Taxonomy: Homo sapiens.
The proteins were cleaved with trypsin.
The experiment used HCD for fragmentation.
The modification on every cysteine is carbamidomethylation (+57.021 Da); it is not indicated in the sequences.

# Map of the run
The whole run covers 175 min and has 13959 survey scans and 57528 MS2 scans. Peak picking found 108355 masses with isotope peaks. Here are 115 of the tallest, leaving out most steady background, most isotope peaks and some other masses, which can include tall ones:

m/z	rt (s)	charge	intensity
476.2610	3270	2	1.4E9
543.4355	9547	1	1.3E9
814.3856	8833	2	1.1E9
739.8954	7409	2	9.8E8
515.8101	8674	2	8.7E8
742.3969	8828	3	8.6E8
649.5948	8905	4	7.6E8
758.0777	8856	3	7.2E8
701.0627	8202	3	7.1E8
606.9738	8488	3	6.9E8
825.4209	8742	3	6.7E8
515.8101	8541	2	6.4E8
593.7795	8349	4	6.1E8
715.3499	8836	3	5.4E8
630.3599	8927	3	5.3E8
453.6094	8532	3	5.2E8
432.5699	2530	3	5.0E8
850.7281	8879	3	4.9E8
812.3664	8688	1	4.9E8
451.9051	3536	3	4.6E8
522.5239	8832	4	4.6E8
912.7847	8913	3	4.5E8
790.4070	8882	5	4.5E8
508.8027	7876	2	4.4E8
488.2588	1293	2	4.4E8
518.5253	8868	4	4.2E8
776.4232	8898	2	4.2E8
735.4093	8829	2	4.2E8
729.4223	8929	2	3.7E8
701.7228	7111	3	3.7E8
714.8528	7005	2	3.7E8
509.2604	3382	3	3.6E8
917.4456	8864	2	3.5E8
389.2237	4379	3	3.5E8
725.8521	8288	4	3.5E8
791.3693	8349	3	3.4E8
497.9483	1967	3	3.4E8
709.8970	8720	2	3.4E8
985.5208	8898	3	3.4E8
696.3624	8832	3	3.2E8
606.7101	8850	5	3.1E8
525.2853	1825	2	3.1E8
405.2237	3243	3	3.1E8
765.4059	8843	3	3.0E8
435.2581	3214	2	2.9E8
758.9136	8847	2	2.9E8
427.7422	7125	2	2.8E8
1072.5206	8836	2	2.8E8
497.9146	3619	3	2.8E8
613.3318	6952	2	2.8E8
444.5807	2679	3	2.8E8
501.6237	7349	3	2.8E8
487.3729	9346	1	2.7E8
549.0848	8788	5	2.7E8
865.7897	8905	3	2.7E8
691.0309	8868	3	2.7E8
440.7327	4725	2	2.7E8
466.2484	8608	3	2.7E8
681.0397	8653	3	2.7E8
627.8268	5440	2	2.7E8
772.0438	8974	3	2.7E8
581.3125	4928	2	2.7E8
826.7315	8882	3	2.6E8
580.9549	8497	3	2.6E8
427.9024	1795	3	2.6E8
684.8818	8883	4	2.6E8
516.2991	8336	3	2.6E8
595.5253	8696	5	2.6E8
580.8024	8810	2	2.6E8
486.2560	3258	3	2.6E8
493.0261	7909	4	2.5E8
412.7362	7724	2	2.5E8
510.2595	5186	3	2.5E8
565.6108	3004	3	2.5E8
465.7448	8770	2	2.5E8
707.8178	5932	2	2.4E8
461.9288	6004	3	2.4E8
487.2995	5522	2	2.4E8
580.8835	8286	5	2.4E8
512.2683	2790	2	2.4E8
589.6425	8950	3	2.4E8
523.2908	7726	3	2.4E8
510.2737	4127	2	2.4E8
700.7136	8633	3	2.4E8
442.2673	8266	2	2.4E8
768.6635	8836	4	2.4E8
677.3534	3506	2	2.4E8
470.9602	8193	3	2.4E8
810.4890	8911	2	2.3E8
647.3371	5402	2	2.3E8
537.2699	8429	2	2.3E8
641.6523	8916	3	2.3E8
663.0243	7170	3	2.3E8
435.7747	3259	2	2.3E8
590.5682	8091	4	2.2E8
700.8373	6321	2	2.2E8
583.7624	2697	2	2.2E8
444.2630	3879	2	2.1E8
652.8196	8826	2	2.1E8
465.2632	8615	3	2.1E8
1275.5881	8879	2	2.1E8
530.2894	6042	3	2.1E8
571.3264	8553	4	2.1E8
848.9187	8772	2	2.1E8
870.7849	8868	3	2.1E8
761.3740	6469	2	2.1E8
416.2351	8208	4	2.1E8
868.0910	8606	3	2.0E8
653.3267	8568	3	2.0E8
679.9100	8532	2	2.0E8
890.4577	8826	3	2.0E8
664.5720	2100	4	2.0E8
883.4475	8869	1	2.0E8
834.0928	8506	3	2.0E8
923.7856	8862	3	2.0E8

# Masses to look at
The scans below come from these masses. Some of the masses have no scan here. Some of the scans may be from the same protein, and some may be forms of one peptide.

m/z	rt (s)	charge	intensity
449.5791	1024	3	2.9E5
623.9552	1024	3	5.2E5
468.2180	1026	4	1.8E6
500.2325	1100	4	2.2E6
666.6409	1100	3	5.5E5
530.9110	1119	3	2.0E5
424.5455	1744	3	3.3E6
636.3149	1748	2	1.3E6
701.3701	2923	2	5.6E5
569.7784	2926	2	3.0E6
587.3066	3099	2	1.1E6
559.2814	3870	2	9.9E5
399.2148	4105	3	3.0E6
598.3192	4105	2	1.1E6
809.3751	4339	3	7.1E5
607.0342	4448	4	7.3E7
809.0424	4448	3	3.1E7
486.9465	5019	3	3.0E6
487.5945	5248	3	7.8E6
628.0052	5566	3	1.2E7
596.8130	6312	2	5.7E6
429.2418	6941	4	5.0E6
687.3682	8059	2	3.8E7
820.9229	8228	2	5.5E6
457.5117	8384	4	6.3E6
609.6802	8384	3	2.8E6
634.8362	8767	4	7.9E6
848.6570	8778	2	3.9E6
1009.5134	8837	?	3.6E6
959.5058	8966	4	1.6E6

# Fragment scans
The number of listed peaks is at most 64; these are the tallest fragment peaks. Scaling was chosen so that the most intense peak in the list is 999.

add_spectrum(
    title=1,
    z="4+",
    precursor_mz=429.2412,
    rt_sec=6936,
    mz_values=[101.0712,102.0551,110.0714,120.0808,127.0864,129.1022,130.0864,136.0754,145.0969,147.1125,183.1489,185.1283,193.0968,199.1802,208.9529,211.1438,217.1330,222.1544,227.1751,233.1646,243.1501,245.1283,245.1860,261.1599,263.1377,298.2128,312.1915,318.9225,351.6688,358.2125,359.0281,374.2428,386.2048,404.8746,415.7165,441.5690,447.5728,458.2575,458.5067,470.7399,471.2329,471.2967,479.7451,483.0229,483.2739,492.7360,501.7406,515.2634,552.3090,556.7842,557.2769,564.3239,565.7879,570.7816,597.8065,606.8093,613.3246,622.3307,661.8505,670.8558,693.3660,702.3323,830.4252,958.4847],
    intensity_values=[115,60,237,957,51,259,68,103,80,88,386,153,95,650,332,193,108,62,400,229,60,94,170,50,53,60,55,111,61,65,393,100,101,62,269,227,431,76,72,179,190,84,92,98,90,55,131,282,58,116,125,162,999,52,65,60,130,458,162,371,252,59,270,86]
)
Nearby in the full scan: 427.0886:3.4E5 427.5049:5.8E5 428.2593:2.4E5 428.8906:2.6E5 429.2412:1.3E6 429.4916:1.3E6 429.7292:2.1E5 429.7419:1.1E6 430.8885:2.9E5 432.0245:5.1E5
Identified fragments: 147.1125 y1, 564.3239 y4, 693.3660 y5, 830.4252 y6, 415.7165 y6^2+, 958.4847 y7, 479.7451 y7^2+, 515.2634 y8^2+, 565.7879 y9^2+, 622.3307 y10^2+, 670.8558 y11^2+, 447.5728 y11^3+, 227.1751 b2, 374.2428 b3, 471.2967 b4, 129.1022 y1-18, 130.0864 y1-17, 217.1330 y3-17^2+, 470.7399 y7-18^2+, 471.2329 y7-17^2+, 556.7842 y9-18^2+, 557.2769 y9-17^2+, 613.3246 y10-18^2+, 661.8505 y11-18^2+, 199.1802 a2, 183.1489 internal PL-28, 211.1438 internal PL, 233.1646 internal LF-28, 245.1283 internal FP, 261.1599 internal LF, 312.1915 internal PLT, 358.2125 internal LFP, 101.0712 imm. Q, 102.0551 imm. E, 110.0714 imm. H, 120.0808 imm. F
ID: LLFPLTAQHENFRK - 0.99
Source protein: Ubiquitin carboxyl-terminal hydrolase isozyme L1 (UCHL1, P09936)

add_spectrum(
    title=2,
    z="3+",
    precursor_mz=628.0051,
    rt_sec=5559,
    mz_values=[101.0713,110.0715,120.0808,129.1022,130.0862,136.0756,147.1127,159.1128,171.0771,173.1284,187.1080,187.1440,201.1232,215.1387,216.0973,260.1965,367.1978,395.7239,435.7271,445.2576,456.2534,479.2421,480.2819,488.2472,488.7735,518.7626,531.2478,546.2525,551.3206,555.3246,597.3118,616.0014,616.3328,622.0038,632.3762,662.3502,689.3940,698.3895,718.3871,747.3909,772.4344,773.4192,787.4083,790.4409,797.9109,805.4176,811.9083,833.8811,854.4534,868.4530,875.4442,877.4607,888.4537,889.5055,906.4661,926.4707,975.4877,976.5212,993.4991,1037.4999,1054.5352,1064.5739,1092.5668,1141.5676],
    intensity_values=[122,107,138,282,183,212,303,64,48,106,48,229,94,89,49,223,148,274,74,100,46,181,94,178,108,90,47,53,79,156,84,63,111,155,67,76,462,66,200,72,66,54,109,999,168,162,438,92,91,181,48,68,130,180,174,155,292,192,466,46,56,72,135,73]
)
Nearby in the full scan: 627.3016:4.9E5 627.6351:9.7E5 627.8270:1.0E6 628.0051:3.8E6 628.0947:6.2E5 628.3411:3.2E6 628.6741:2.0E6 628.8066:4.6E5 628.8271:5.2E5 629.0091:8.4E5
Identified fragments: 147.1127 y1, 260.1965 y2, 632.3762 y5, 689.3940 y6, 790.4409 y7, 395.7239 y7^2+, 889.5055 y8, 445.2576 y8^2+, 488.7735 y9^2+, 456.2534 b4, 555.3246 b5, 718.3871 b6, 805.4176 b7, 906.4661 b8, 993.4991 b9, 1092.5668 b10, 597.3118 b11^2+, 747.3909 b14^2+, 811.9083 b15^2+, 868.4530 b16^2+, 129.1022 y1-18, 130.0862 y1-17, 772.4344 y7-18, 773.4192 y7-17, 787.4083 b7-18, 888.4537 b8-18, 975.4877 b9-18, 488.2472 b9-18^2+, 1064.5739 a10, 622.0038 p-18^3+, 159.1128 internal SV-28, 187.1080 internal SV, 136.0756 imm. Y
ID: (+42.01)-SGLRVYSTSVTGSREIK - 0.99
Source protein: SH3 domain-binding glutamic acid-rich-like protein 3 (SH3BGRL3, Q9H299)
Probably mixed in: LSQNNFALGYK [z=2] - 201.1232 b2, 367.1978 y3, 480.2819 y4, 551.3206 y5, 698.3895 y6, 926.4707 y8, 1054.5352 y9, 1141.5676 y10

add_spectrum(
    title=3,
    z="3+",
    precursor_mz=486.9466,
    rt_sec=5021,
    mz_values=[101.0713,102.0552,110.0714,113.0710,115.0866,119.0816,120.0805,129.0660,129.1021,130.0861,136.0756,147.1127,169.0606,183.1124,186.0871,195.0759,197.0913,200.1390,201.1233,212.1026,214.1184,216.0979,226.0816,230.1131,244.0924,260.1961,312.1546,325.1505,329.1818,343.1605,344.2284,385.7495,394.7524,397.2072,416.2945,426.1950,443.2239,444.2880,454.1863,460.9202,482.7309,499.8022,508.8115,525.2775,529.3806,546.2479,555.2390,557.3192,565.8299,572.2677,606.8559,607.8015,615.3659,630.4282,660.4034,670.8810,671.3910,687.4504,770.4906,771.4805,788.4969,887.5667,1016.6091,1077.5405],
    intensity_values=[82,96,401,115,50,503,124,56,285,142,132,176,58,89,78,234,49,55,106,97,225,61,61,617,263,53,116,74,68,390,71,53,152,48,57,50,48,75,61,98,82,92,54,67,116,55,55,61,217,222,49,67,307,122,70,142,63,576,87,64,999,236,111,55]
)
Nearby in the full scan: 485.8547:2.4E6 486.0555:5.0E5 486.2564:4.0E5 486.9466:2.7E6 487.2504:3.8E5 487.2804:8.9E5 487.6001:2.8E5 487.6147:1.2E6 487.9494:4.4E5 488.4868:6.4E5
Identified fragments: 147.1127 y1, 260.1961 y2, 416.2945 y3, 529.3806 y4, 630.4282 y5, 687.4504 y6, 344.2284 y6^2+, 788.4969 y7, 394.7524 y7^2+, 887.5667 y8, 444.2880 y8^2+, 1016.6091 y9, 508.8115 y9^2+, 565.8299 y10^2+, 615.3659 y11^2+, 230.1131 b2, 329.1818 b3, 443.2239 b4, 572.2677 b5, 129.1021 y1-18, 130.0861 y1-17, 200.1390 y3-17^2+, 770.4906 y7-18, 385.7495 y7-18^2+, 499.8022 y9-18^2+, 557.3192 y10-17^2+, 606.8559 y11-17^2+, 670.8810 y12-17^2+, 212.1026 b2-18, 312.1546 b3-17, 426.1950 b4-17, 555.2390 b5-17, 183.1124 internal VT-18, 201.1233 internal VT, 214.1184 internal VN, 216.0979 internal NE-28, 226.0816 internal NE-18, 244.0924 internal NE, 325.1505 internal VNE-18, 343.1605 internal VNE, 101.0713 imm. Q, 102.0552 imm. E
ID: TQVNEVTGTLRIK - 0.99
Source protein: Large ribosomal subunit protein mL49 (MRPL49, Q13405)

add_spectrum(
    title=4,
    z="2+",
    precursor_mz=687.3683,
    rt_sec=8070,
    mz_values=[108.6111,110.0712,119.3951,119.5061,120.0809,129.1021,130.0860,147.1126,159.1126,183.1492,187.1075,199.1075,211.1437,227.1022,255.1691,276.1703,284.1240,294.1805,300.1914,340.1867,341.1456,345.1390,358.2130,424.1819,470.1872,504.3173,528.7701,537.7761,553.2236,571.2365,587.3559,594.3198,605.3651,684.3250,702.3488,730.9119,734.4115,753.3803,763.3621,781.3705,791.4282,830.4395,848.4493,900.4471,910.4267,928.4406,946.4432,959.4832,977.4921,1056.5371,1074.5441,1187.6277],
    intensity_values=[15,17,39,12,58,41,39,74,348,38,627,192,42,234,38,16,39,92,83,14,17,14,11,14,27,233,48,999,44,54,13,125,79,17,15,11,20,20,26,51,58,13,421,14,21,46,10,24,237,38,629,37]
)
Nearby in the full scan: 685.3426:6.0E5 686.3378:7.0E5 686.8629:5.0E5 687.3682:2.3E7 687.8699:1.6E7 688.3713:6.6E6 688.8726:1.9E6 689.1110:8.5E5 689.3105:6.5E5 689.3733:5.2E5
Identified fragments: none
ID: unknown

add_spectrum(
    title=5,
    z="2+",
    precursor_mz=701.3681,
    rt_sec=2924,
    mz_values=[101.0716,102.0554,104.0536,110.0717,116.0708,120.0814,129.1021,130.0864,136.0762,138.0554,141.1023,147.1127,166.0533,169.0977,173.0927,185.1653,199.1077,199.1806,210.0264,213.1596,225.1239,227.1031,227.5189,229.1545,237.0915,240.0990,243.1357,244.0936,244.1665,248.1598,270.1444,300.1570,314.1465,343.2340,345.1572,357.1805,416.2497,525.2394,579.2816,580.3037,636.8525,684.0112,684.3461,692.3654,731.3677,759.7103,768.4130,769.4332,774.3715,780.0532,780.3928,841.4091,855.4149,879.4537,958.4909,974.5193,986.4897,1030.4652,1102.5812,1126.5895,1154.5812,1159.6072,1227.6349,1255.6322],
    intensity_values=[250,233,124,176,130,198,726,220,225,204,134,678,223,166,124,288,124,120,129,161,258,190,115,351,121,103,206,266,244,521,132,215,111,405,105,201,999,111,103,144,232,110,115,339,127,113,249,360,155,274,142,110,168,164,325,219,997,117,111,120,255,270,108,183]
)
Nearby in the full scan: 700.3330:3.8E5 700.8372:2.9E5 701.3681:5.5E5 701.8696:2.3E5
Identified fragments: 147.1127 y1, 248.1598 y2, 416.2497 y4, 974.5193 y9, 1102.5812 y11, 1159.6072 y12, 580.3037 y12^2+, 636.8525 y13^2+, 243.1357 b2, 300.1570 b3, 357.1805 b4, 986.4897 b10, 1154.5812 b12, 1255.6322 b13, 129.1021 y1-18, 130.0864 y1-17, 225.1239 b2-18, 102.0554 a1, 958.4909 a10, 1126.5895 a12, 1227.6349 a13, 692.3654 p-18^2+, 141.1023 internal PA-28, 169.0977 internal PA, 173.0927 internal AT, 270.1444 internal PAT
ID: (+42.01)-SLGGASERSVPATK - 0.99
Source protein: Copine-9 (CPNE9, Q8IYJ1)

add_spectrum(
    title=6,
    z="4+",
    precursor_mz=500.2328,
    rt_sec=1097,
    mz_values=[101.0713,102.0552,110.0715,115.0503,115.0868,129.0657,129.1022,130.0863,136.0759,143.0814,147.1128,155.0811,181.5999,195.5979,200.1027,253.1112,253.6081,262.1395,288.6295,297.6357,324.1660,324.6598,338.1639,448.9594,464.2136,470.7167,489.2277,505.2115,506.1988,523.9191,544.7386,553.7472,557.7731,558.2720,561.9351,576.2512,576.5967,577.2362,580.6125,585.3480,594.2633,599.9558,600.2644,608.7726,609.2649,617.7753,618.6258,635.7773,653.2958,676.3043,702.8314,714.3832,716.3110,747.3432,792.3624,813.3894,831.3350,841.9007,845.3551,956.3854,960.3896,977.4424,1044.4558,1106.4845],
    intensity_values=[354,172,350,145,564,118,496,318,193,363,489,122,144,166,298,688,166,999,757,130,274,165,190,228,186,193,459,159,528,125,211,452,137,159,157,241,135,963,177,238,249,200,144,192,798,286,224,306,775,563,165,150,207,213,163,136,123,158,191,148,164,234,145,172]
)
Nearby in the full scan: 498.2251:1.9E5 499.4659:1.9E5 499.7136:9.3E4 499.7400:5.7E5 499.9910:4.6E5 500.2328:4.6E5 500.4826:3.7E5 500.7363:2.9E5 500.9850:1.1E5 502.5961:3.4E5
Identified fragments: 147.1128 y1, 262.1395 y2, 792.3624 y6, 977.4424 y8, 489.2277 y8^2+, 1106.4845 y9, 553.7472 y9^2+, 617.7753 y10^2+, 653.2958 y11^2+, 702.8314 y12^2+, 576.5967 y15^3+, 200.1027 b2, 594.2633 b6, 297.6357 b6^2+, 129.1022 y1-18, 130.0863 y1-17, 544.7386 y9-18^2+, 608.7726 y10-18^2+, 609.2649 y10-17^2+, 195.5979 b4-18^2+, 505.2115 b5-18, 506.1988 b5-17, 253.1112 b5-18^2+, 576.2512 b6-18, 577.2362 b6-17, 288.6295 b6-18^2+, 676.3043 b7-17, 338.1639 b7-18^2+, 747.3432 b8-17, 101.0713 a1, 115.0868 internal AA-28, 143.0814 internal AA, 102.0552 imm. E, 110.0715 imm. H
ID: QAAHDAVAQEGQCRVDDK - 0.99
Source protein: Ubiquitin carboxyl-terminal hydrolase isozyme L1 (UCHL1, P09936)

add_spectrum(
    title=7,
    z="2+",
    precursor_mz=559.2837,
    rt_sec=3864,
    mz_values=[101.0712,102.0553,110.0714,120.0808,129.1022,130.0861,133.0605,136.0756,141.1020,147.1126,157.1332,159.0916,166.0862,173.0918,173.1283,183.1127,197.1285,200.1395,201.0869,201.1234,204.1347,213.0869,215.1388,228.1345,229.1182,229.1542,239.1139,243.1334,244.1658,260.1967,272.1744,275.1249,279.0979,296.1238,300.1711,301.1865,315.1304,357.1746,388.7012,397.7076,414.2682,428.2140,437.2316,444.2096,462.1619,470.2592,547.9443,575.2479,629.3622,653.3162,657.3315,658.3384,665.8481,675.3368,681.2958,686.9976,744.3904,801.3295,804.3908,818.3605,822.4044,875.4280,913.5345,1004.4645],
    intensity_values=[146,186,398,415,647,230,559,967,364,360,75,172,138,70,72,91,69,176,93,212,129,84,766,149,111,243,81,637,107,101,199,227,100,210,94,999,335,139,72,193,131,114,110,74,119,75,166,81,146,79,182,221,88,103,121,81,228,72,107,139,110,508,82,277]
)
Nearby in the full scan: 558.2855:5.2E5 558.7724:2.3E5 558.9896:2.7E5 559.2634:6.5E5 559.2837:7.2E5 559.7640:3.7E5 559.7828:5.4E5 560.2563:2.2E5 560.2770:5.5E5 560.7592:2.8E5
Identified fragments: 147.1126 y1, 204.1347 y2, 301.1865 y3, 414.2682 y4, 629.3622 y6, 744.3904 y7, 875.4280 y8, 1004.4645 y9, 243.1334 b2, 129.1022 y1-18, 130.0861 y1-17, 215.1388 a2, 444.2096 internal DSQL, 462.1619 internal MDSQ, 101.0712 imm. Q, 102.0553 imm. E
ID: IEMDSQLPGK - 0.90
Source protein: Rabankyrin-5 (ANKFY1, Q9P2R3)

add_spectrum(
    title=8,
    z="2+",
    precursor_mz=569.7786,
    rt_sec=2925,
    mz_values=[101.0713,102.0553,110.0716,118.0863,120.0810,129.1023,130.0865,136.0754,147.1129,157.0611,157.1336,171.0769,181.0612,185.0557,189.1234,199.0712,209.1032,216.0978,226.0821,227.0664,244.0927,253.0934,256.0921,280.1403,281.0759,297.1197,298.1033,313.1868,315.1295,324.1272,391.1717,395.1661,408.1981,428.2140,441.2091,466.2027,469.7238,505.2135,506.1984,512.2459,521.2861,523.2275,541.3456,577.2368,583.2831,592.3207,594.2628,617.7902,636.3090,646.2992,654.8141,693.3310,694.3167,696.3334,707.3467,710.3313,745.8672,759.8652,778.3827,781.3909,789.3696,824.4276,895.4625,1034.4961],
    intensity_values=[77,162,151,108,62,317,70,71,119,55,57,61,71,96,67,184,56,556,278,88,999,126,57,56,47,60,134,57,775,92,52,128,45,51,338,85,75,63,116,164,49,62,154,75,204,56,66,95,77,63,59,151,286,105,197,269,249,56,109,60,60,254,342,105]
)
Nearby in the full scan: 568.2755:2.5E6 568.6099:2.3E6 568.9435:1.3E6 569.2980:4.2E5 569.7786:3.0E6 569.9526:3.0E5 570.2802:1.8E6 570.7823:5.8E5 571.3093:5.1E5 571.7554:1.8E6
Identified fragments: 118.0863 y1, 189.1234 y2, 441.2091 y4, 512.2459 y5, 583.2831 y6, 824.4276 y8, 895.4625 y9, 244.0927 b2, 315.1295 b3, 428.2140 b4, 693.3310 y7-18, 694.3167 y7-17, 226.0821 b2-18, 227.0664 b2-17, 297.1197 b3-18, 298.1033 b3-17, 216.0978 a2, 209.1032 internal AH, 253.0934 internal HD, 280.1403 internal AAH, 313.1868 internal AIQ, 324.1272 internal AHD, 395.1661 internal AAHD, 408.1981 internal QAAH, 101.0713 imm. Q, 102.0553 imm. E, 110.0716 imm. H
ID: NEAIQAAHDAV - 0.99
Source protein: Ubiquitin carboxyl-terminal hydrolase isozyme L1 (UCHL1, P09936)

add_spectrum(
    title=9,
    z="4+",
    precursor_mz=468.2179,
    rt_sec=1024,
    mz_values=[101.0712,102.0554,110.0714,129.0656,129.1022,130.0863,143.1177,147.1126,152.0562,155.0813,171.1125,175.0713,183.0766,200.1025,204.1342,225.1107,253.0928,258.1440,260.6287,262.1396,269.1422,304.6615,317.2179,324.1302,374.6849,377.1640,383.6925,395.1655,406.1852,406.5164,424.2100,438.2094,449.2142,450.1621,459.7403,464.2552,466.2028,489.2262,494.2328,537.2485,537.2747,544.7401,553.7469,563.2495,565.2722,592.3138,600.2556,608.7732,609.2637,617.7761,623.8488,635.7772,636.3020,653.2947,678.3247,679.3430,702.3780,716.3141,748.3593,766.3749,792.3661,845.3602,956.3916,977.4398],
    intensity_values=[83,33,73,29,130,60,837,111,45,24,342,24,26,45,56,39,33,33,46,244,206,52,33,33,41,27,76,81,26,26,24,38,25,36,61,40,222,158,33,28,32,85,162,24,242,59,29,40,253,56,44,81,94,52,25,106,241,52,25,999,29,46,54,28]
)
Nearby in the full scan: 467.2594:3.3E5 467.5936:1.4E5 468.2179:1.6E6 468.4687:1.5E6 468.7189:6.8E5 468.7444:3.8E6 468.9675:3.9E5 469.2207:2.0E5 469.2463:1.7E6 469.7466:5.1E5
Against scan 6, the neutral mass is about 128.06 Da lighter. The peaks in common include scan 6's y1, y2, y6, y8, y8^2+, y9^2+, y10^2+ and y11^2+. Shifted by that mass: that scan's b6 to 466.2028 (b5 here).
Identified fragments: 147.1126 y1, 262.1396 y2, 377.1640 y3, 792.3661 y6, 977.4398 y8, 489.2262 y8^2+, 553.7469 y9^2+, 617.7761 y10^2+, 653.2947 y11^2+, 395.1655 b4, 466.2028 b5, 565.2722 b6, 636.3020 b7, 129.1022 y1-18, 130.0863 y1-17, 544.7401 y9-18^2+, 608.7732 y10-18^2+, 609.2637 y10-17^2+, 438.2094 a5, 537.2747 a6, 324.1302 internal AHD, 101.0712 imm. Q, 102.0554 imm. E, 110.0714 imm. H
ID: AAHDAVAQEGQCRVDDK - 0.99
Source protein: Ubiquitin carboxyl-terminal hydrolase isozyme L1 (UCHL1, P09936)

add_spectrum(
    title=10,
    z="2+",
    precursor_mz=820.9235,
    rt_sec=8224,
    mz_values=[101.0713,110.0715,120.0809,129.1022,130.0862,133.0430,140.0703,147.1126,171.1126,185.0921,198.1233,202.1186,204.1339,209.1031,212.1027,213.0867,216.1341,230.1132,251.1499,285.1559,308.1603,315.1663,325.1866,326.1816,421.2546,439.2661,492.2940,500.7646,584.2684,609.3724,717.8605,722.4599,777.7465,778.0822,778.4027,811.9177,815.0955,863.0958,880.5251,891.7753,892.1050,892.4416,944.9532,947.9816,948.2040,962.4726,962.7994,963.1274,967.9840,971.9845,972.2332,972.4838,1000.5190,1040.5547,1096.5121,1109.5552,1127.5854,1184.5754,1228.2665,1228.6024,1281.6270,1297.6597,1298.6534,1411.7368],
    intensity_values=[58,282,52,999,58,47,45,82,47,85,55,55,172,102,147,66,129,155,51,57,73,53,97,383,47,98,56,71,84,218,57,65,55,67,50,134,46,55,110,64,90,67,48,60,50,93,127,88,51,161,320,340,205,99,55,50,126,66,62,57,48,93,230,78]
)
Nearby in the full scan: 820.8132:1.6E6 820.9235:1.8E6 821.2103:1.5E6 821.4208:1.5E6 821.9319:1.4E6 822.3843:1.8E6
Identified fragments: 326.1816 y3, 439.2661 y4, 609.3724 y6, 722.4599 y7, 880.5251 y9, 1040.5547 y10, 1127.5854 y11, 1298.6534 y13, 1411.7368 y14, 230.1132 b2, 171.1126 y2-18, 421.2546 y4-18, 1281.6270 y13-17, 212.1027 b2-18, 213.0867 b2-17, 325.1866 b3-18, 584.2684 b6-17, 1184.5754 b12-18, 1297.6597 b13-18, 717.8605 b14-18^2+, 101.0713 a1, 202.1186 a2, 811.9177 p-18^2+, 285.1559 internal IGN, 110.0715 imm. H, 133.0430 imm. C(cam)
ID: QTIGNSCGTIGLIHAV - 0.99
Source protein: Ubiquitin carboxyl-terminal hydrolase isozyme L1 (UCHL1, P09936)

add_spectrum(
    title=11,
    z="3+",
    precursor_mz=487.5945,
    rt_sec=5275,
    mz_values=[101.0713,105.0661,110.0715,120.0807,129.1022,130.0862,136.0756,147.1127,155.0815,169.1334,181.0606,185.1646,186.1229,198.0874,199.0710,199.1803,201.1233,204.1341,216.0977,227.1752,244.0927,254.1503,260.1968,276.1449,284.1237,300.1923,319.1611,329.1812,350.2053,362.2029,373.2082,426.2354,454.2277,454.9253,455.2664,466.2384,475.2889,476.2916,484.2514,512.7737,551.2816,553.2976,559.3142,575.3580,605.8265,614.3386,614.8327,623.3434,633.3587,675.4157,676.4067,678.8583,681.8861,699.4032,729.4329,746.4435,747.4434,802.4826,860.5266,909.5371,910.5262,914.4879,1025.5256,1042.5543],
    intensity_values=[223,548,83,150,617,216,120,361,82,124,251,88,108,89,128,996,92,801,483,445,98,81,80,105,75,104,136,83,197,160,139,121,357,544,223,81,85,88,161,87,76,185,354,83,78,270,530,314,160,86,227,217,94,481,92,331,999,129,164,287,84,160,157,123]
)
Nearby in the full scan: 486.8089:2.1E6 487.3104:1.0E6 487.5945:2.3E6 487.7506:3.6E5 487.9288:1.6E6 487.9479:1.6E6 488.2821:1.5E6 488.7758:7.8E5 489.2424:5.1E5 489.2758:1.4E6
Identified fragments: 147.1127 y1, 204.1341 y2, 319.1611 y3, 802.4826 y7, 559.3142 y10^2+, 623.3434 y11^2+, 216.0977 b2, 129.1022 y1-18, 130.0862 y1-17, 186.1229 y2-18, 614.3386 y11-18^2+, 614.8327 y11-17^2+, 678.8583 y12-17^2+, 198.0874 b2-18, 199.0710 b2-17, 101.0713 imm. Q
ID: SQQSEVTRILDGK - 0.99
Source protein: SH3 domain-binding glutamic acid-rich-like protein 3 (SH3BGRL3, Q9H299)

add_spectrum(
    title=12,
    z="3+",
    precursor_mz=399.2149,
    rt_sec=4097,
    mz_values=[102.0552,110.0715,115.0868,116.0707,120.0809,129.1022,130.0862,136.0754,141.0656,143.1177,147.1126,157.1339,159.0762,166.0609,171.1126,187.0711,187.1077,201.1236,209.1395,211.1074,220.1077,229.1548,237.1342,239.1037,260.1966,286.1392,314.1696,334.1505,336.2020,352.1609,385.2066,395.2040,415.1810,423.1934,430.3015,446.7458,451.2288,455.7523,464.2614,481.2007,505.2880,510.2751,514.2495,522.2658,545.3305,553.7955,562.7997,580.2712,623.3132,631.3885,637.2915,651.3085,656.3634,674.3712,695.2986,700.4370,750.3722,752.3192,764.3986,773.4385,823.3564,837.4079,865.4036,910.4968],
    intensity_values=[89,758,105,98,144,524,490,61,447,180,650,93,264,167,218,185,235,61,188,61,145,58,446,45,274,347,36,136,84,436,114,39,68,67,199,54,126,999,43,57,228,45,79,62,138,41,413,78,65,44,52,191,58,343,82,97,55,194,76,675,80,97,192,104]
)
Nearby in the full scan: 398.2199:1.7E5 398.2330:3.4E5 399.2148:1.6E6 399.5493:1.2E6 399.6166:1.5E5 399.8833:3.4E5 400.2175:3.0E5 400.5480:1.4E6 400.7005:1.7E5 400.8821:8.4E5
Identified fragments: 147.1126 y1, 260.1966 y2, 430.3015 y4, 545.3305 y5, 674.3712 y6, 773.4385 y7, 910.4968 y8, 455.7523 y8^2+, 505.2880 y9^2+, 562.7997 y10^2+, 187.0711 b2, 286.1392 b3, 423.1934 b4, 522.2658 b5, 651.3085 b6, 823.3564 b8, 129.1022 y1-18, 130.0862 y1-17, 656.3634 y6-18, 446.7458 y8-18^2+, 553.7955 y10-18^2+, 159.0762 a2, 395.2040 a4, 623.3132 a6, 143.1177 internal GL-28, 171.1126 internal GL, 209.1395 internal VH-28, 237.1342 internal VH, 336.2020 internal VHV, 352.1609 internal DVH, 415.1810 internal EDGL, 451.2288 internal DVHV, 481.2007 internal HVED, 102.0552 imm. E, 110.0715 imm. H
ID: ADVHVEDGLIK - 0.99
Source protein: Dihydropyrimidinase-related protein 4 (DPYSL4, O14531)

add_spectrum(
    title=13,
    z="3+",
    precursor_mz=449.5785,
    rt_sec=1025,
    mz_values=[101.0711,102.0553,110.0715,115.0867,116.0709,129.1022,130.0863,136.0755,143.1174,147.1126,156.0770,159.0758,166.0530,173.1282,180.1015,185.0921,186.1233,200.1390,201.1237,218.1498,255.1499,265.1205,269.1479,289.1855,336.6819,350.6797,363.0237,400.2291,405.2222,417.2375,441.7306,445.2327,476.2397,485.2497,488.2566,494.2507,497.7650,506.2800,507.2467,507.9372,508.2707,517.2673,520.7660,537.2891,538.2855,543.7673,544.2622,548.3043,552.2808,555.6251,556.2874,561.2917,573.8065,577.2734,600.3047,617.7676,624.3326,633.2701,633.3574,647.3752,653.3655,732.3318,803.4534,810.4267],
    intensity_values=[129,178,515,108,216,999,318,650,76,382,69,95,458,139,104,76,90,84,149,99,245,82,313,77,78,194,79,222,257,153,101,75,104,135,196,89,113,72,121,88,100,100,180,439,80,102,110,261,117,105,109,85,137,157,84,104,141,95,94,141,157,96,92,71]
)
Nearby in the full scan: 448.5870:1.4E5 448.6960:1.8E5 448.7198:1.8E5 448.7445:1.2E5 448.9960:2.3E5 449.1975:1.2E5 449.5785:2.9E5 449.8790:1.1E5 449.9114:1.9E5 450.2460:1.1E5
Identified fragments: 147.1126 y1, 218.1498 y2, 289.1855 y3, 548.3043 y6, 647.3752 y7, 810.4267 y8, 400.2291 b4, 537.2891 b5, 269.1479 b5^2+, 350.6797 b6^2+, 494.2507 b9^2+, 129.1022 y1-18, 130.0863 y1-17, 200.1390 y2-18, 201.1237 y2-17, 441.7306 b8-18^2+, 485.2497 b9-18^2+, 520.7660 b10-18^2+, 556.2874 b11-18^2+, 159.0758 internal SA, 110.0715 imm. H, 136.0755 imm. Y
ID: RVSGHYVTSAAAK - 0.99
Source protein: Cordon-bleu protein-like 1 (COBLL1, Q53SF7)

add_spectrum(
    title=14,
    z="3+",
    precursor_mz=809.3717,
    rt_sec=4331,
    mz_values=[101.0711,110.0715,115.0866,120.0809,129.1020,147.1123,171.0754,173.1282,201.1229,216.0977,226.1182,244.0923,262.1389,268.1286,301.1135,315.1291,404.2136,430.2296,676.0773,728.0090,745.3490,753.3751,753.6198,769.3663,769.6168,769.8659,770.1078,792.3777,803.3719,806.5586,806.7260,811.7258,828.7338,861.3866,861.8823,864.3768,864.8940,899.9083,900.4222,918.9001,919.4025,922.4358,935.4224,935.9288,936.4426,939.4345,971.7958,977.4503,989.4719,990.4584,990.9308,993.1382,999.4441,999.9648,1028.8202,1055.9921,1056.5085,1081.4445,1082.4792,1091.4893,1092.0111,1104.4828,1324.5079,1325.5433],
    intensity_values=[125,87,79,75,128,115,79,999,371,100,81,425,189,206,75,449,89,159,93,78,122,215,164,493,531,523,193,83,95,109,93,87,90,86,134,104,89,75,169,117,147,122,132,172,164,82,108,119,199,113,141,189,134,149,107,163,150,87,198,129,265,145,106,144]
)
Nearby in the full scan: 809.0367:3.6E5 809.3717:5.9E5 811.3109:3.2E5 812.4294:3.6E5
Against scan 6, this peptide measures about 428.19 Da heavier. Recurring here: scan 6's y1, y2, y6 and y8.
Identified fragments: 147.1123 y1, 262.1389 y2, 792.3777 y6, 977.4503 y8, 864.3768 y15^2+, 899.9083 y16^2+, 935.4224 y17^2+, 999.9648 y18^2+, 1056.5085 y19^2+, 1092.0111 y20^2+, 244.0923 b2, 315.1291 b3, 129.1020 y1-18, 990.9308 y18-18^2+, 1104.4828 b11-17, 216.0977 a2, 803.3719 p-18^3+, 101.0711 imm. Q, 110.0715 imm. H, 935.9288 y17^2+ 13C
ID: NEAIQ(+0.98)AAHDAVAQEGQCRVDDK - 0.55 / NEAIQAAHDAVAQEGQCRVDDK with an M+1 precursor - 0.30
The extra dalton could be deamidation or an isotope peak.
Source protein: Ubiquitin carboxyl-terminal hydrolase isozyme L1 (UCHL1, P09936)

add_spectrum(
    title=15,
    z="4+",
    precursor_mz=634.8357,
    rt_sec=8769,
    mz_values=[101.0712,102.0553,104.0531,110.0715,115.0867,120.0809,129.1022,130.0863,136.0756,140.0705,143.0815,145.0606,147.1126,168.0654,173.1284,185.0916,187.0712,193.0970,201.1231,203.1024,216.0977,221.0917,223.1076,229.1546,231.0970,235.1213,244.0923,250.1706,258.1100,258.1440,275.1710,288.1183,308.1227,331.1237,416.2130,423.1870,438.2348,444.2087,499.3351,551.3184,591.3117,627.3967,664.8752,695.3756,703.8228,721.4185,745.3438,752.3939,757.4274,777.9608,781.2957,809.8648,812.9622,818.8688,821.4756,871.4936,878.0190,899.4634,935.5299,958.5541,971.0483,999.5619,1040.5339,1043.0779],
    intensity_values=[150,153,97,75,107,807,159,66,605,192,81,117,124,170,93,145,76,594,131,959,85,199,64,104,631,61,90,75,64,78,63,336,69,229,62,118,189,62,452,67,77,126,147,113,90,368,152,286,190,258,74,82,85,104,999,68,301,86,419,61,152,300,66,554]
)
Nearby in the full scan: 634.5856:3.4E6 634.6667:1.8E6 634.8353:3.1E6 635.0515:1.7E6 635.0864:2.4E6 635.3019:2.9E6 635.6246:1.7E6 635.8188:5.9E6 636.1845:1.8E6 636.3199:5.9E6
Identified fragments: 147.1126 y1, 499.3351 y4, 250.1706 y4^2+, 627.3967 y5, 958.5541 y8, 664.8752 y11^2+, 721.4185 y12^2+, 777.9608 y13^2+, 821.4756 y14^2+, 878.0190 y15^2+, 935.5299 y16^2+, 971.0483 y17^2+, 999.5619 y18^2+, 1043.0779 y19^2+, 231.0970 b2, 288.1183 b3, 781.2957 b8, 129.1022 y1-18, 130.0863 y1-17, 812.9622 y14-17^2+, 203.1024 a2, 145.0606 internal SG, 173.1284 internal IS-28, 187.0712 internal EG, 193.0970 internal GY-28, 201.1231 internal IS, 216.0977 internal SGA, 221.0917 internal GY, 244.0923 internal GAD, 308.1227 internal GYS, 331.1237 internal SGAD, 101.0712 imm. Q, 102.0553 imm. E, 104.0531 imm. M, 136.0756 imm. Y
ID: TEGYSGADISIIVRDSLMQPVRK with an M+1 precursor - 0.99
Source protein: Vacuolar protein sorting-associated protein 4A (VPS4A, Q9UN37)

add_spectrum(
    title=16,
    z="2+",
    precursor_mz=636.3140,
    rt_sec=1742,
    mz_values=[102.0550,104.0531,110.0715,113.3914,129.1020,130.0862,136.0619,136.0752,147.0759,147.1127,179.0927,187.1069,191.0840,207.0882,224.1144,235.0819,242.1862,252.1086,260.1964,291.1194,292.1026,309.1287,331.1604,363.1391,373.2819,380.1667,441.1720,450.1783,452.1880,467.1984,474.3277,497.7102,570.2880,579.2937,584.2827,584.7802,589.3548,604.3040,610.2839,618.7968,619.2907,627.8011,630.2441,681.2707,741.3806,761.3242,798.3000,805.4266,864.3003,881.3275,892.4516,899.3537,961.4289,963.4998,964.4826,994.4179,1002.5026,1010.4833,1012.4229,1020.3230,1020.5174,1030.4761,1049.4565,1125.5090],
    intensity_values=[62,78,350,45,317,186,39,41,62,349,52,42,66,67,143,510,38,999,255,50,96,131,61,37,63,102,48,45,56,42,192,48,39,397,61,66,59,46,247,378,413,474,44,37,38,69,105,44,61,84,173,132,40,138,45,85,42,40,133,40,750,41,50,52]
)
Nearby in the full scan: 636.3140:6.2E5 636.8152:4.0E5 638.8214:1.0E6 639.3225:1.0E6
Identified fragments: 147.1127 y1, 260.1964 y2, 373.2819 y3, 474.3277 y4, 589.3548 y5, 805.4266 y7, 892.4516 y8, 963.4998 y9, 1020.5174 y10, 579.2937 y11^2+, 252.1086 b2, 309.1287 b3, 380.1667 b4, 467.1984 b5, 798.3000 b8, 899.3537 b9, 450.1783 b9^2+, 1012.4229 b10, 1125.5090 b11, 129.1020 y1-18, 130.0862 y1-17, 242.1862 y2-18, 1002.5026 y10-18, 570.2880 y11-18^2+, 235.0819 b2-17, 291.1194 b3-18, 292.1026 b3-17, 363.1391 b4-17, 881.3275 b9-18, 441.1720 b9-18^2+, 994.4179 b10-18, 497.7102 b10-18^2+, 224.1144 a2, 627.8011 p-17^2+, 102.0550 imm. E, 110.0715 imm. H
ID: NHGASSEDTLLK - 0.99
Source protein: Ubiquitin carboxyl-terminal hydrolase isozyme L1 (UCHL1, P09936)

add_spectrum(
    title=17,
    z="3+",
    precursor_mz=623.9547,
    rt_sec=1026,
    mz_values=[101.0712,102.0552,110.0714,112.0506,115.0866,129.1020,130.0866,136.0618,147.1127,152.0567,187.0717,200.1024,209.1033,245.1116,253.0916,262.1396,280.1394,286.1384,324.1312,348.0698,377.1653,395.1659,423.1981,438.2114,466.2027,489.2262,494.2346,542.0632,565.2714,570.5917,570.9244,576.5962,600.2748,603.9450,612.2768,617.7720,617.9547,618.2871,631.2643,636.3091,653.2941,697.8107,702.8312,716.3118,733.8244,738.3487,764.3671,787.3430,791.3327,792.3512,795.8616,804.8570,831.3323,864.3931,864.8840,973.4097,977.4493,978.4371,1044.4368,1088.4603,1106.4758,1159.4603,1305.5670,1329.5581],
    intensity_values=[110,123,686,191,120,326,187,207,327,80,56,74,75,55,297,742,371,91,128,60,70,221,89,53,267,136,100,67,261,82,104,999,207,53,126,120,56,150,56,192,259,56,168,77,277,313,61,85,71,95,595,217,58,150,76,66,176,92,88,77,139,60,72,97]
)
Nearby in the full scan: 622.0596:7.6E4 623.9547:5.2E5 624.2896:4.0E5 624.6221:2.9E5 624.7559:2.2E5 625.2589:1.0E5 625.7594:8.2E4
Same neutral mass as scan 9, in a different charge state and at about the same time. The peaks in common include scan 9's b7, y1, y2, y3, y8, y8^2+, y10^2+ and y11^2+.
Identified fragments: 147.1127 y1, 262.1396 y2, 377.1653 y3, 977.4493 y8, 489.2262 y8^2+, 1106.4758 y9, 617.7720 y10^2+, 1305.5670 y11, 653.2941 y11^2+, 702.8312 y12^2+, 738.3487 y13^2+, 795.8616 y14^2+, 864.3931 y15^2+, 576.5962 y15^3+, 600.2748 y16^3+, 280.1394 b3, 395.1659 b4, 466.2027 b5, 565.2714 b6, 636.3091 b7, 764.3671 b8, 697.8107 b13^2+, 804.8570 b15^2+, 129.1020 y1-18, 130.0866 y1-17, 245.1116 y2-17, 1088.4603 y9-18, 787.3430 y14-17^2+, 115.0866 a2, 438.2114 a5, 617.9547 p-18^3+, 618.2871 p-17^3+, 187.0717 internal DA, 200.1024 internal AQ, 209.1033 internal AH, 253.0916 internal HD, 286.1384 internal DAV, 324.1312 internal AHD, 423.1981 internal HDAV, 101.0712 imm. Q, 102.0552 imm. E, 110.0714 imm. H
ID: AAHDAVAQEGQCRVDDK - 0.99
Source protein: Ubiquitin carboxyl-terminal hydrolase isozyme L1 (UCHL1, P09936)

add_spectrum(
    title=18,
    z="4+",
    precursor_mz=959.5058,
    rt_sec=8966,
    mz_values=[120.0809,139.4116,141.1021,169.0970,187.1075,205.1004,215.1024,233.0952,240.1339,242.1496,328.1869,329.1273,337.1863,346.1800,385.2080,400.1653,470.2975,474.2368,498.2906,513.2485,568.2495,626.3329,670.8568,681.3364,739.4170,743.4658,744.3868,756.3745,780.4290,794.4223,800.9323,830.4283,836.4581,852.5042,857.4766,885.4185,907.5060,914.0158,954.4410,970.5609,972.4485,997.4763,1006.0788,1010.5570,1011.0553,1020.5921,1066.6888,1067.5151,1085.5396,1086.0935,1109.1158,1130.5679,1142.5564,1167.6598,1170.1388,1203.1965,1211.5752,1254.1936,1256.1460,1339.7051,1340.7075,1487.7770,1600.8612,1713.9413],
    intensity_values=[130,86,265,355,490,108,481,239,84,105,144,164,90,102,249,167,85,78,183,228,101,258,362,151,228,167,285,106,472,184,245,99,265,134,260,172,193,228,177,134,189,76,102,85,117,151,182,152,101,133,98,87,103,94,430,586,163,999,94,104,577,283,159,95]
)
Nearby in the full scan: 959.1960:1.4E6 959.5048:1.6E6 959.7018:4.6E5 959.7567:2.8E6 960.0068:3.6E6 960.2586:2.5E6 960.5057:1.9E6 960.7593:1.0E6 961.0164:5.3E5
Identified fragments: 830.4283 y6, 1130.5679 y9, 1340.7075 y11, 670.8568 y11^2+, 1487.7770 y12, 744.3868 y12^2+, 1600.8612 y13, 800.9323 y13^2+, 1713.9413 y14, 857.4766 y14^2+, 914.0158 y15^2+, 970.5609 y16^2+, 1006.0788 y17^2+, 1086.0935 y18^2+, 1170.1388 y20^2+, 780.4290 y20^3+, 1254.1936 y22^2+, 836.4581 y22^3+, 215.1024 b2, 328.1869 b3, 385.2080 b4, 498.2906 b5, 756.3745 b7, 885.4185 b8, 972.4485 b9, 1085.5396 b10, 1142.5564 b11, 954.4410 b9-18, 1211.5752 b12-18, 187.1075 a2, 470.2975 a5, 141.1021 internal PA-28, 169.0970 internal PA, 240.1339 internal APA, 329.1273 internal PAC, 337.1863 internal PAPA, 400.1653 internal APAC, 513.2485 internal PACAL, 626.3329 internal PACALL, 120.0809 imm. F
ID: DVLGLEEESLGSVPAPACALLLLFPLTAQHENFRK - 0.99
Source protein: Ubiquitin carboxyl-terminal hydrolase isozyme L1 (UCHL1, P09936)

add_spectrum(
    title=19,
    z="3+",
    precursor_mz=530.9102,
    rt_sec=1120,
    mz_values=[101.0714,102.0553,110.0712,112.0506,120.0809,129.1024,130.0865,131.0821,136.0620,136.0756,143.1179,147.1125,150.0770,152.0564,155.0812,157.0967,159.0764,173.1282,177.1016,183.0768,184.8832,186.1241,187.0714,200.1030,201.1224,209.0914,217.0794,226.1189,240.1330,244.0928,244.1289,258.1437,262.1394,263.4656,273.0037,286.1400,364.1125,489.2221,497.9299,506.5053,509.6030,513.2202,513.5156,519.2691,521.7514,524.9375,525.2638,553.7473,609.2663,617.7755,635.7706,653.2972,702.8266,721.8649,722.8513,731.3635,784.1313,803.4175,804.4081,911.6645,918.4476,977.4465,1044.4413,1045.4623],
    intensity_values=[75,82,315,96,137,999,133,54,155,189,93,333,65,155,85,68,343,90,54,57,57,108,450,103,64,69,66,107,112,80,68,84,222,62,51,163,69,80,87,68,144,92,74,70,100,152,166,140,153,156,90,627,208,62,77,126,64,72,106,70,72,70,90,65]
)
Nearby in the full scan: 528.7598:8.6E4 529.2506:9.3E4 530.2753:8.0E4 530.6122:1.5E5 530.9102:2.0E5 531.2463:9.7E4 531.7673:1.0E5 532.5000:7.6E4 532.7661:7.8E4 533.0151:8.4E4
Relative to scan 17, the neutral mass is about 279.13 Da lighter. Shared peaks include scan 17's y1, y2, y8, y8^2+, y10^2+, y11^2+ and y12^2+. Moved by the same mass: scan 17's b5 to 187.0714 (b2 here), b6 to 286.1400 (b3 here).
Identified fragments: 147.1125 y1, 262.1394 y2, 977.4465 y8, 489.2221 y8^2+, 553.7473 y9^2+, 617.7755 y10^2+, 653.2972 y11^2+, 702.8266 y12^2+, 187.0714 b2, 286.1400 b3, 129.1024 y1-18, 130.0865 y1-17, 244.1289 y2-18, 609.2663 y10-17^2+, 159.0764 a2, 258.1437 a3, 101.0714 imm. Q, 102.0553 imm. E
ID: DAVAQEGQCRVDDK - 0.99
Source protein: Ubiquitin carboxyl-terminal hydrolase isozyme L1 (UCHL1, P09936)

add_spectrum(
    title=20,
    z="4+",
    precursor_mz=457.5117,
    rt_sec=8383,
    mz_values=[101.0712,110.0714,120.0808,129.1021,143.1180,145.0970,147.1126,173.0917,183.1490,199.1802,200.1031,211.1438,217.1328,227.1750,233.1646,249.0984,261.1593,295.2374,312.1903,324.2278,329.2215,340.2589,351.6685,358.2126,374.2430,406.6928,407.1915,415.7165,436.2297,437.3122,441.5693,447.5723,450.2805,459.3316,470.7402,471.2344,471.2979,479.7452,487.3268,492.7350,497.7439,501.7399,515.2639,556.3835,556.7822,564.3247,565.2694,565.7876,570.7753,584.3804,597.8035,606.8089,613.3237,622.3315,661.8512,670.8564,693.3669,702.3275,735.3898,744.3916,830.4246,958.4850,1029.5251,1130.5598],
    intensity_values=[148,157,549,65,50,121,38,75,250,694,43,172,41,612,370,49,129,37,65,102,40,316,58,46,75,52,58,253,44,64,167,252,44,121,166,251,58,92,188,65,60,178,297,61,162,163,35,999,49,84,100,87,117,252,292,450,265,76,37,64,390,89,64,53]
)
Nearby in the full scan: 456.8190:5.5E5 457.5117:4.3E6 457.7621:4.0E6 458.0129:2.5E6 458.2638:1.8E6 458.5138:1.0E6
Against scan 1, this peptide measures about 113.08 Da heavier. The peaks in common include that scan's y6^2+, y7, y7^2+, y8^2+, y9^2+, y10^2+, y11^2+ and y11^3+. Shifted by that mass: scan 1's b3 to 487.3268 (b4 here), b4 to 584.3804 (b5 here).
Identified fragments: 147.1126 y1, 450.2805 y3, 564.3247 y4, 693.3669 y5, 830.4246 y6, 415.7165 y6^2+, 958.4850 y7, 479.7452 y7^2+, 1029.5251 y8, 515.2639 y8^2+, 1130.5598 y9, 565.7876 y9^2+, 622.3315 y10^2+, 670.8564 y11^2+, 447.5723 y11^3+, 744.3916 y12^2+, 227.1750 b2, 340.2589 b3, 487.3268 b4, 584.3804 b5, 129.1021 y1-18, 217.1328 y3-17^2+, 470.7402 y7-18^2+, 471.2344 y7-17^2+, 556.7822 y9-18^2+, 613.3237 y10-18^2+, 661.8512 y11-18^2+, 735.3898 y12-18^2+, 199.1802 a2, 459.3316 a4, 556.3835 a5, 145.0970 internal TA-28, 173.0917 internal TA, 183.1490 internal PL-28, 200.1031 internal AQ, 211.1438 internal PL, 233.1646 internal LF-28, 261.1593 internal LF, 312.1903 internal PLT, 358.2126 internal LFP, 374.2430 internal LLF, 471.2979 internal LLFP, 101.0712 imm. Q, 110.0714 imm. H, 120.0808 imm. F
ID: LLLFPLTAQHENFRK - 0.99
Source protein: Ubiquitin carboxyl-terminal hydrolase isozyme L1 (UCHL1, P09936)

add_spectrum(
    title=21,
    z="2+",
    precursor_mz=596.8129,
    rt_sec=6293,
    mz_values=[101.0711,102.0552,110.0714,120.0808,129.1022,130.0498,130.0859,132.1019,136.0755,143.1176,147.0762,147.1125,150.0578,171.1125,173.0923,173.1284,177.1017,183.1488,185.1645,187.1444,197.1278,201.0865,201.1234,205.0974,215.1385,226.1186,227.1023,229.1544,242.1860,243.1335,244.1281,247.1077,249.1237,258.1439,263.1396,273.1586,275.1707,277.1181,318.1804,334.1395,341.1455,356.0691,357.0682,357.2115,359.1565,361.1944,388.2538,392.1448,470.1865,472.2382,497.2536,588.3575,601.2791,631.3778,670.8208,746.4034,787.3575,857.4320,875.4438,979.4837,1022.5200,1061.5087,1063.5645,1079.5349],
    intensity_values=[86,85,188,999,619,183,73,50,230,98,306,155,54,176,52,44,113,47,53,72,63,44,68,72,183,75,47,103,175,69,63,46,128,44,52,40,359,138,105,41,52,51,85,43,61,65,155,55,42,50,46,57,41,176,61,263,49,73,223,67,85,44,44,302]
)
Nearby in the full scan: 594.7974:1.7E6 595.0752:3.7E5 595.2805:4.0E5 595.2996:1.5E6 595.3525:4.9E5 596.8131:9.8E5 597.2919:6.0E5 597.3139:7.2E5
Identified fragments: 147.0762 y1, 275.1707 y2, 388.2538 y3, 631.3778 y6, 746.4034 y7, 875.4438 y8, 1022.5200 y9, 1079.5349 y10, 171.1125 b2, 318.1804 b3, 130.0498 y1-17, 258.1439 y2-17, 857.4320 y8-18, 787.3575 b8-18, 143.1176 a2, 177.1017 internal GF-28, 205.0974 internal GF, 226.1186 internal GSV-18, 242.1860 internal LK, 244.1281 internal GSV, 249.1237 internal FE-28, 277.1181 internal FE, 334.1395 internal GFE, 357.2115 internal GSVL, 359.1565 internal DGSV, 392.1448 internal FED, 101.0711 imm. Q, 102.0552 imm. E, 120.0808 imm. F
ID: LGFEDGSVLKQ - 0.99
Source protein: Ubiquitin carboxyl-terminal hydrolase isozyme L1 (UCHL1, P09936)

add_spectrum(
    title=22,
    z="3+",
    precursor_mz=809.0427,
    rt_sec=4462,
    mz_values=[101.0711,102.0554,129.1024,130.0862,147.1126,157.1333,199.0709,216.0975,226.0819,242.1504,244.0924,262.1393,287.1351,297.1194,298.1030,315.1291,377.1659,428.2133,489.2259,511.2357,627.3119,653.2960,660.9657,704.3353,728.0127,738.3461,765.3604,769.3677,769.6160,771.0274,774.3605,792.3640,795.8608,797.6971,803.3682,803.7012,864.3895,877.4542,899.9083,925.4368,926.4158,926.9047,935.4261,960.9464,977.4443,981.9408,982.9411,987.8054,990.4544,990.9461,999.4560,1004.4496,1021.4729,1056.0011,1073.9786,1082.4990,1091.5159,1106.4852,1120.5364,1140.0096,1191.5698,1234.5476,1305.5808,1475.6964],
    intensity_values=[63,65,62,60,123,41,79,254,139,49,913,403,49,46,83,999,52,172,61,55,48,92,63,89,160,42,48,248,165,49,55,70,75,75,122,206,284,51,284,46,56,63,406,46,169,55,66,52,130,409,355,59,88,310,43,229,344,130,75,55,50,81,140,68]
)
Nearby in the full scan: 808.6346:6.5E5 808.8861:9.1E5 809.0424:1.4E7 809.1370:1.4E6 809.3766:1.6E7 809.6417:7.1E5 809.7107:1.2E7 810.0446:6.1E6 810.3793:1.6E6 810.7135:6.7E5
Relative to scan 6, the neutral mass is about 427.20 Da heavier. Recurring here: that scan's y1, y2, y6, y8, y8^2+, y9 and y11^2+. Shifted by that mass, divided by the ion's charge: that scan's b2 to 627.3119 (b6 here), b6 to 1021.4729 (b10 here), b6^2+ to 511.2357 (b10^2+ here).
Identified fragments: 147.1126 y1, 262.1393 y2, 377.1659 y3, 792.3640 y6, 977.4443 y8, 489.2259 y8^2+, 1106.4852 y9, 1234.5476 y10, 1305.5808 y11, 653.2960 y11^2+, 1475.6964 y13, 738.3461 y13^2+, 795.8608 y14^2+, 864.3895 y15^2+, 899.9083 y16^2+, 935.4261 y17^2+, 999.4560 y18^2+, 1056.0011 y19^2+, 704.3353 y19^3+, 1091.5159 y20^2+, 728.0127 y20^3+, 771.0274 y21^3+, 244.0924 b2, 315.1291 b3, 428.2133 b4, 627.3119 b6, 1021.4729 b10, 511.2357 b10^2+, 1120.5364 b11, 1191.5698 b12, 1082.4990 b20^2+, 1140.0096 b21^2+, 129.1024 y1-18, 130.0862 y1-17, 774.3605 y6-18, 926.4158 y17-18^2+, 990.4544 y18-18^2+, 990.9461 y18-17^2+, 226.0819 b2-18, 297.1194 b3-18, 298.1030 b3-17, 1004.4496 b10-17, 1073.9786 b20-17^2+, 216.0975 a2, 287.1351 a3, 803.3682 p-17^3+, 242.1504 internal IQ, 101.0711 imm. Q, 102.0554 imm. E, 803.7012 p-17^3+ 13C
ID: NEAIQAAHDAVAQEGQCRVDDK - 0.99
Source protein: Ubiquitin carboxyl-terminal hydrolase isozyme L1 (UCHL1, P09936)

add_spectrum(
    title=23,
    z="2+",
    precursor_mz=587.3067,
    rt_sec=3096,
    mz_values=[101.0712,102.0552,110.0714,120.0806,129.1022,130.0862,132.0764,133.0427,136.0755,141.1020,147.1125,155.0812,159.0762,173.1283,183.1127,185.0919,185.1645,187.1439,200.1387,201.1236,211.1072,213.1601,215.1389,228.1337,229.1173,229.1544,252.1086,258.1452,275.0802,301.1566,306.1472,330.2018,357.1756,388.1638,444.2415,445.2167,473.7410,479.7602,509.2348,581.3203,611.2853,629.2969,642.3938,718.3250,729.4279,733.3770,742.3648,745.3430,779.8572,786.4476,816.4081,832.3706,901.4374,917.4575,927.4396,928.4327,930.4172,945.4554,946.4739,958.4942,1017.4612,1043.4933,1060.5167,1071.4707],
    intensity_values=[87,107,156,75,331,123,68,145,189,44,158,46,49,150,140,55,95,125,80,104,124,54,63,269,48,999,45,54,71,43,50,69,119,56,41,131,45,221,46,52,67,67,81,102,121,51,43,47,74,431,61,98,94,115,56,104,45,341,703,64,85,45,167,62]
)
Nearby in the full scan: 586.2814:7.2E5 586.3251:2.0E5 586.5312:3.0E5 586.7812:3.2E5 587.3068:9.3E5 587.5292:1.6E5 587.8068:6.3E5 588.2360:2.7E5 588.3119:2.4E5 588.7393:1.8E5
Identified fragments: 229.1544 y2, 330.2018 y3, 642.3938 y6, 729.4279 y7, 786.4476 y8, 946.4739 y9, 473.7410 y9^2+, 1060.5167 y10, 228.1337 b2, 388.1638 b3, 745.3430 b7, 945.4554 b9, 1043.4933 y10-17, 211.1072 b2-17, 927.4396 b9-18, 928.4327 b9-17, 200.1387 a2, 917.4575 a9, 173.1283 internal VT-28, 183.1127 internal VT-18, 201.1236 internal VT, 275.0802 internal NC, 133.0427 imm. C(cam)
ID: INCGSGRVTPI - 0.99
Source protein: RNA-binding protein 12B (RBM12B, Q8IXT5)

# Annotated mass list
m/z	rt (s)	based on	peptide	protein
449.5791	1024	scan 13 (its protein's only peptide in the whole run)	RVSGHYVTSAAAK	COBLL1 (rests on one peptide)
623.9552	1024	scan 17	AAHDAVAQEGQCRVDDK	UCHL1
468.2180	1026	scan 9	AAHDAVAQEGQCRVDDK	UCHL1
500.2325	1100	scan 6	QAAHDAVAQEGQCRVDDK	UCHL1
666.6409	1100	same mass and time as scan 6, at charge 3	QAAHDAVAQEGQCRVDDK	UCHL1
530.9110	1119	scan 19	DAVAQEGQCRVDDK	UCHL1
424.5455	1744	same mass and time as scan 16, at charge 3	NHGASSEDTLLK	UCHL1
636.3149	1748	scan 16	NHGASSEDTLLK	UCHL1
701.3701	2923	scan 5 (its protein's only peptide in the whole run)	(+42.01)-SLGGASERSVPATK	CPNE9 (rests on one peptide)
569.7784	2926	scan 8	NEAIQAAHDAV	UCHL1
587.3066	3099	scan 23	INCGSGRVTPI	RBM12B
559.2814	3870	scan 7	IEMDSQLPGK	ANKFY1
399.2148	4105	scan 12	ADVHVEDGLIK	DPYSL4
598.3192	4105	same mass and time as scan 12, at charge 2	ADVHVEDGLIK	DPYSL4
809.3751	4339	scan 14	NEAIQ(+0.98)AAHDAVAQEGQCRVDDK (uncertain)	UCHL1
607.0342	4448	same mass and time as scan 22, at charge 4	NEAIQAAHDAVAQEGQCRVDDK	UCHL1
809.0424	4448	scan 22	NEAIQAAHDAVAQEGQCRVDDK	UCHL1
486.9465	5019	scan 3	TQVNEVTGTLRIK	MRPL49
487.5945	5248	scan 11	SQQSEVTRILDGK	SH3BGRL3
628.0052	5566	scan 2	(+42.01)-SGLRVYSTSVTGSREIK	SH3BGRL3
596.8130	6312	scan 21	LGFEDGSVLKQ	UCHL1
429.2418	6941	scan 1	LLFPLTAQHENFRK	UCHL1
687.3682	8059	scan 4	no label	-
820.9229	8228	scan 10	QTIGNSCGTIGLIHAV	UCHL1
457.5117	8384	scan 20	LLLFPLTAQHENFRK	UCHL1
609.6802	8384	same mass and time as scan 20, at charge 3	LLLFPLTAQHENFRK	UCHL1
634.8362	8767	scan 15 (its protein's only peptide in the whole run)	TEGYSGADISIIVRDSLMQPVRK with an M+1 precursor	VPS4A (rests on one peptide)
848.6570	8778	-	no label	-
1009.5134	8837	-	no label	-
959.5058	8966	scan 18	DVLGLEEESLGSVPAPACALLLLFPLTAQHENFRK	UCHL1

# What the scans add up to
- Scans 1, 6, 8, 9, 10, 14, 16, 17, 18, 19, 20, 21 and 22: 11 peptides of Ubiquitin carboxyl-terminal hydrolase isozyme L1 (UCHL1, P09936). These scans cover residues 30-64, 84-99, 106-116, 136-157 and 184-195 of its 223 residues.
- Scans 2 and 11: 2 peptides of SH3 domain-binding glutamic acid-rich-like protein 3 (SH3BGRL3, Q9H299). These scans cover residues 2-31 of its 93 residues.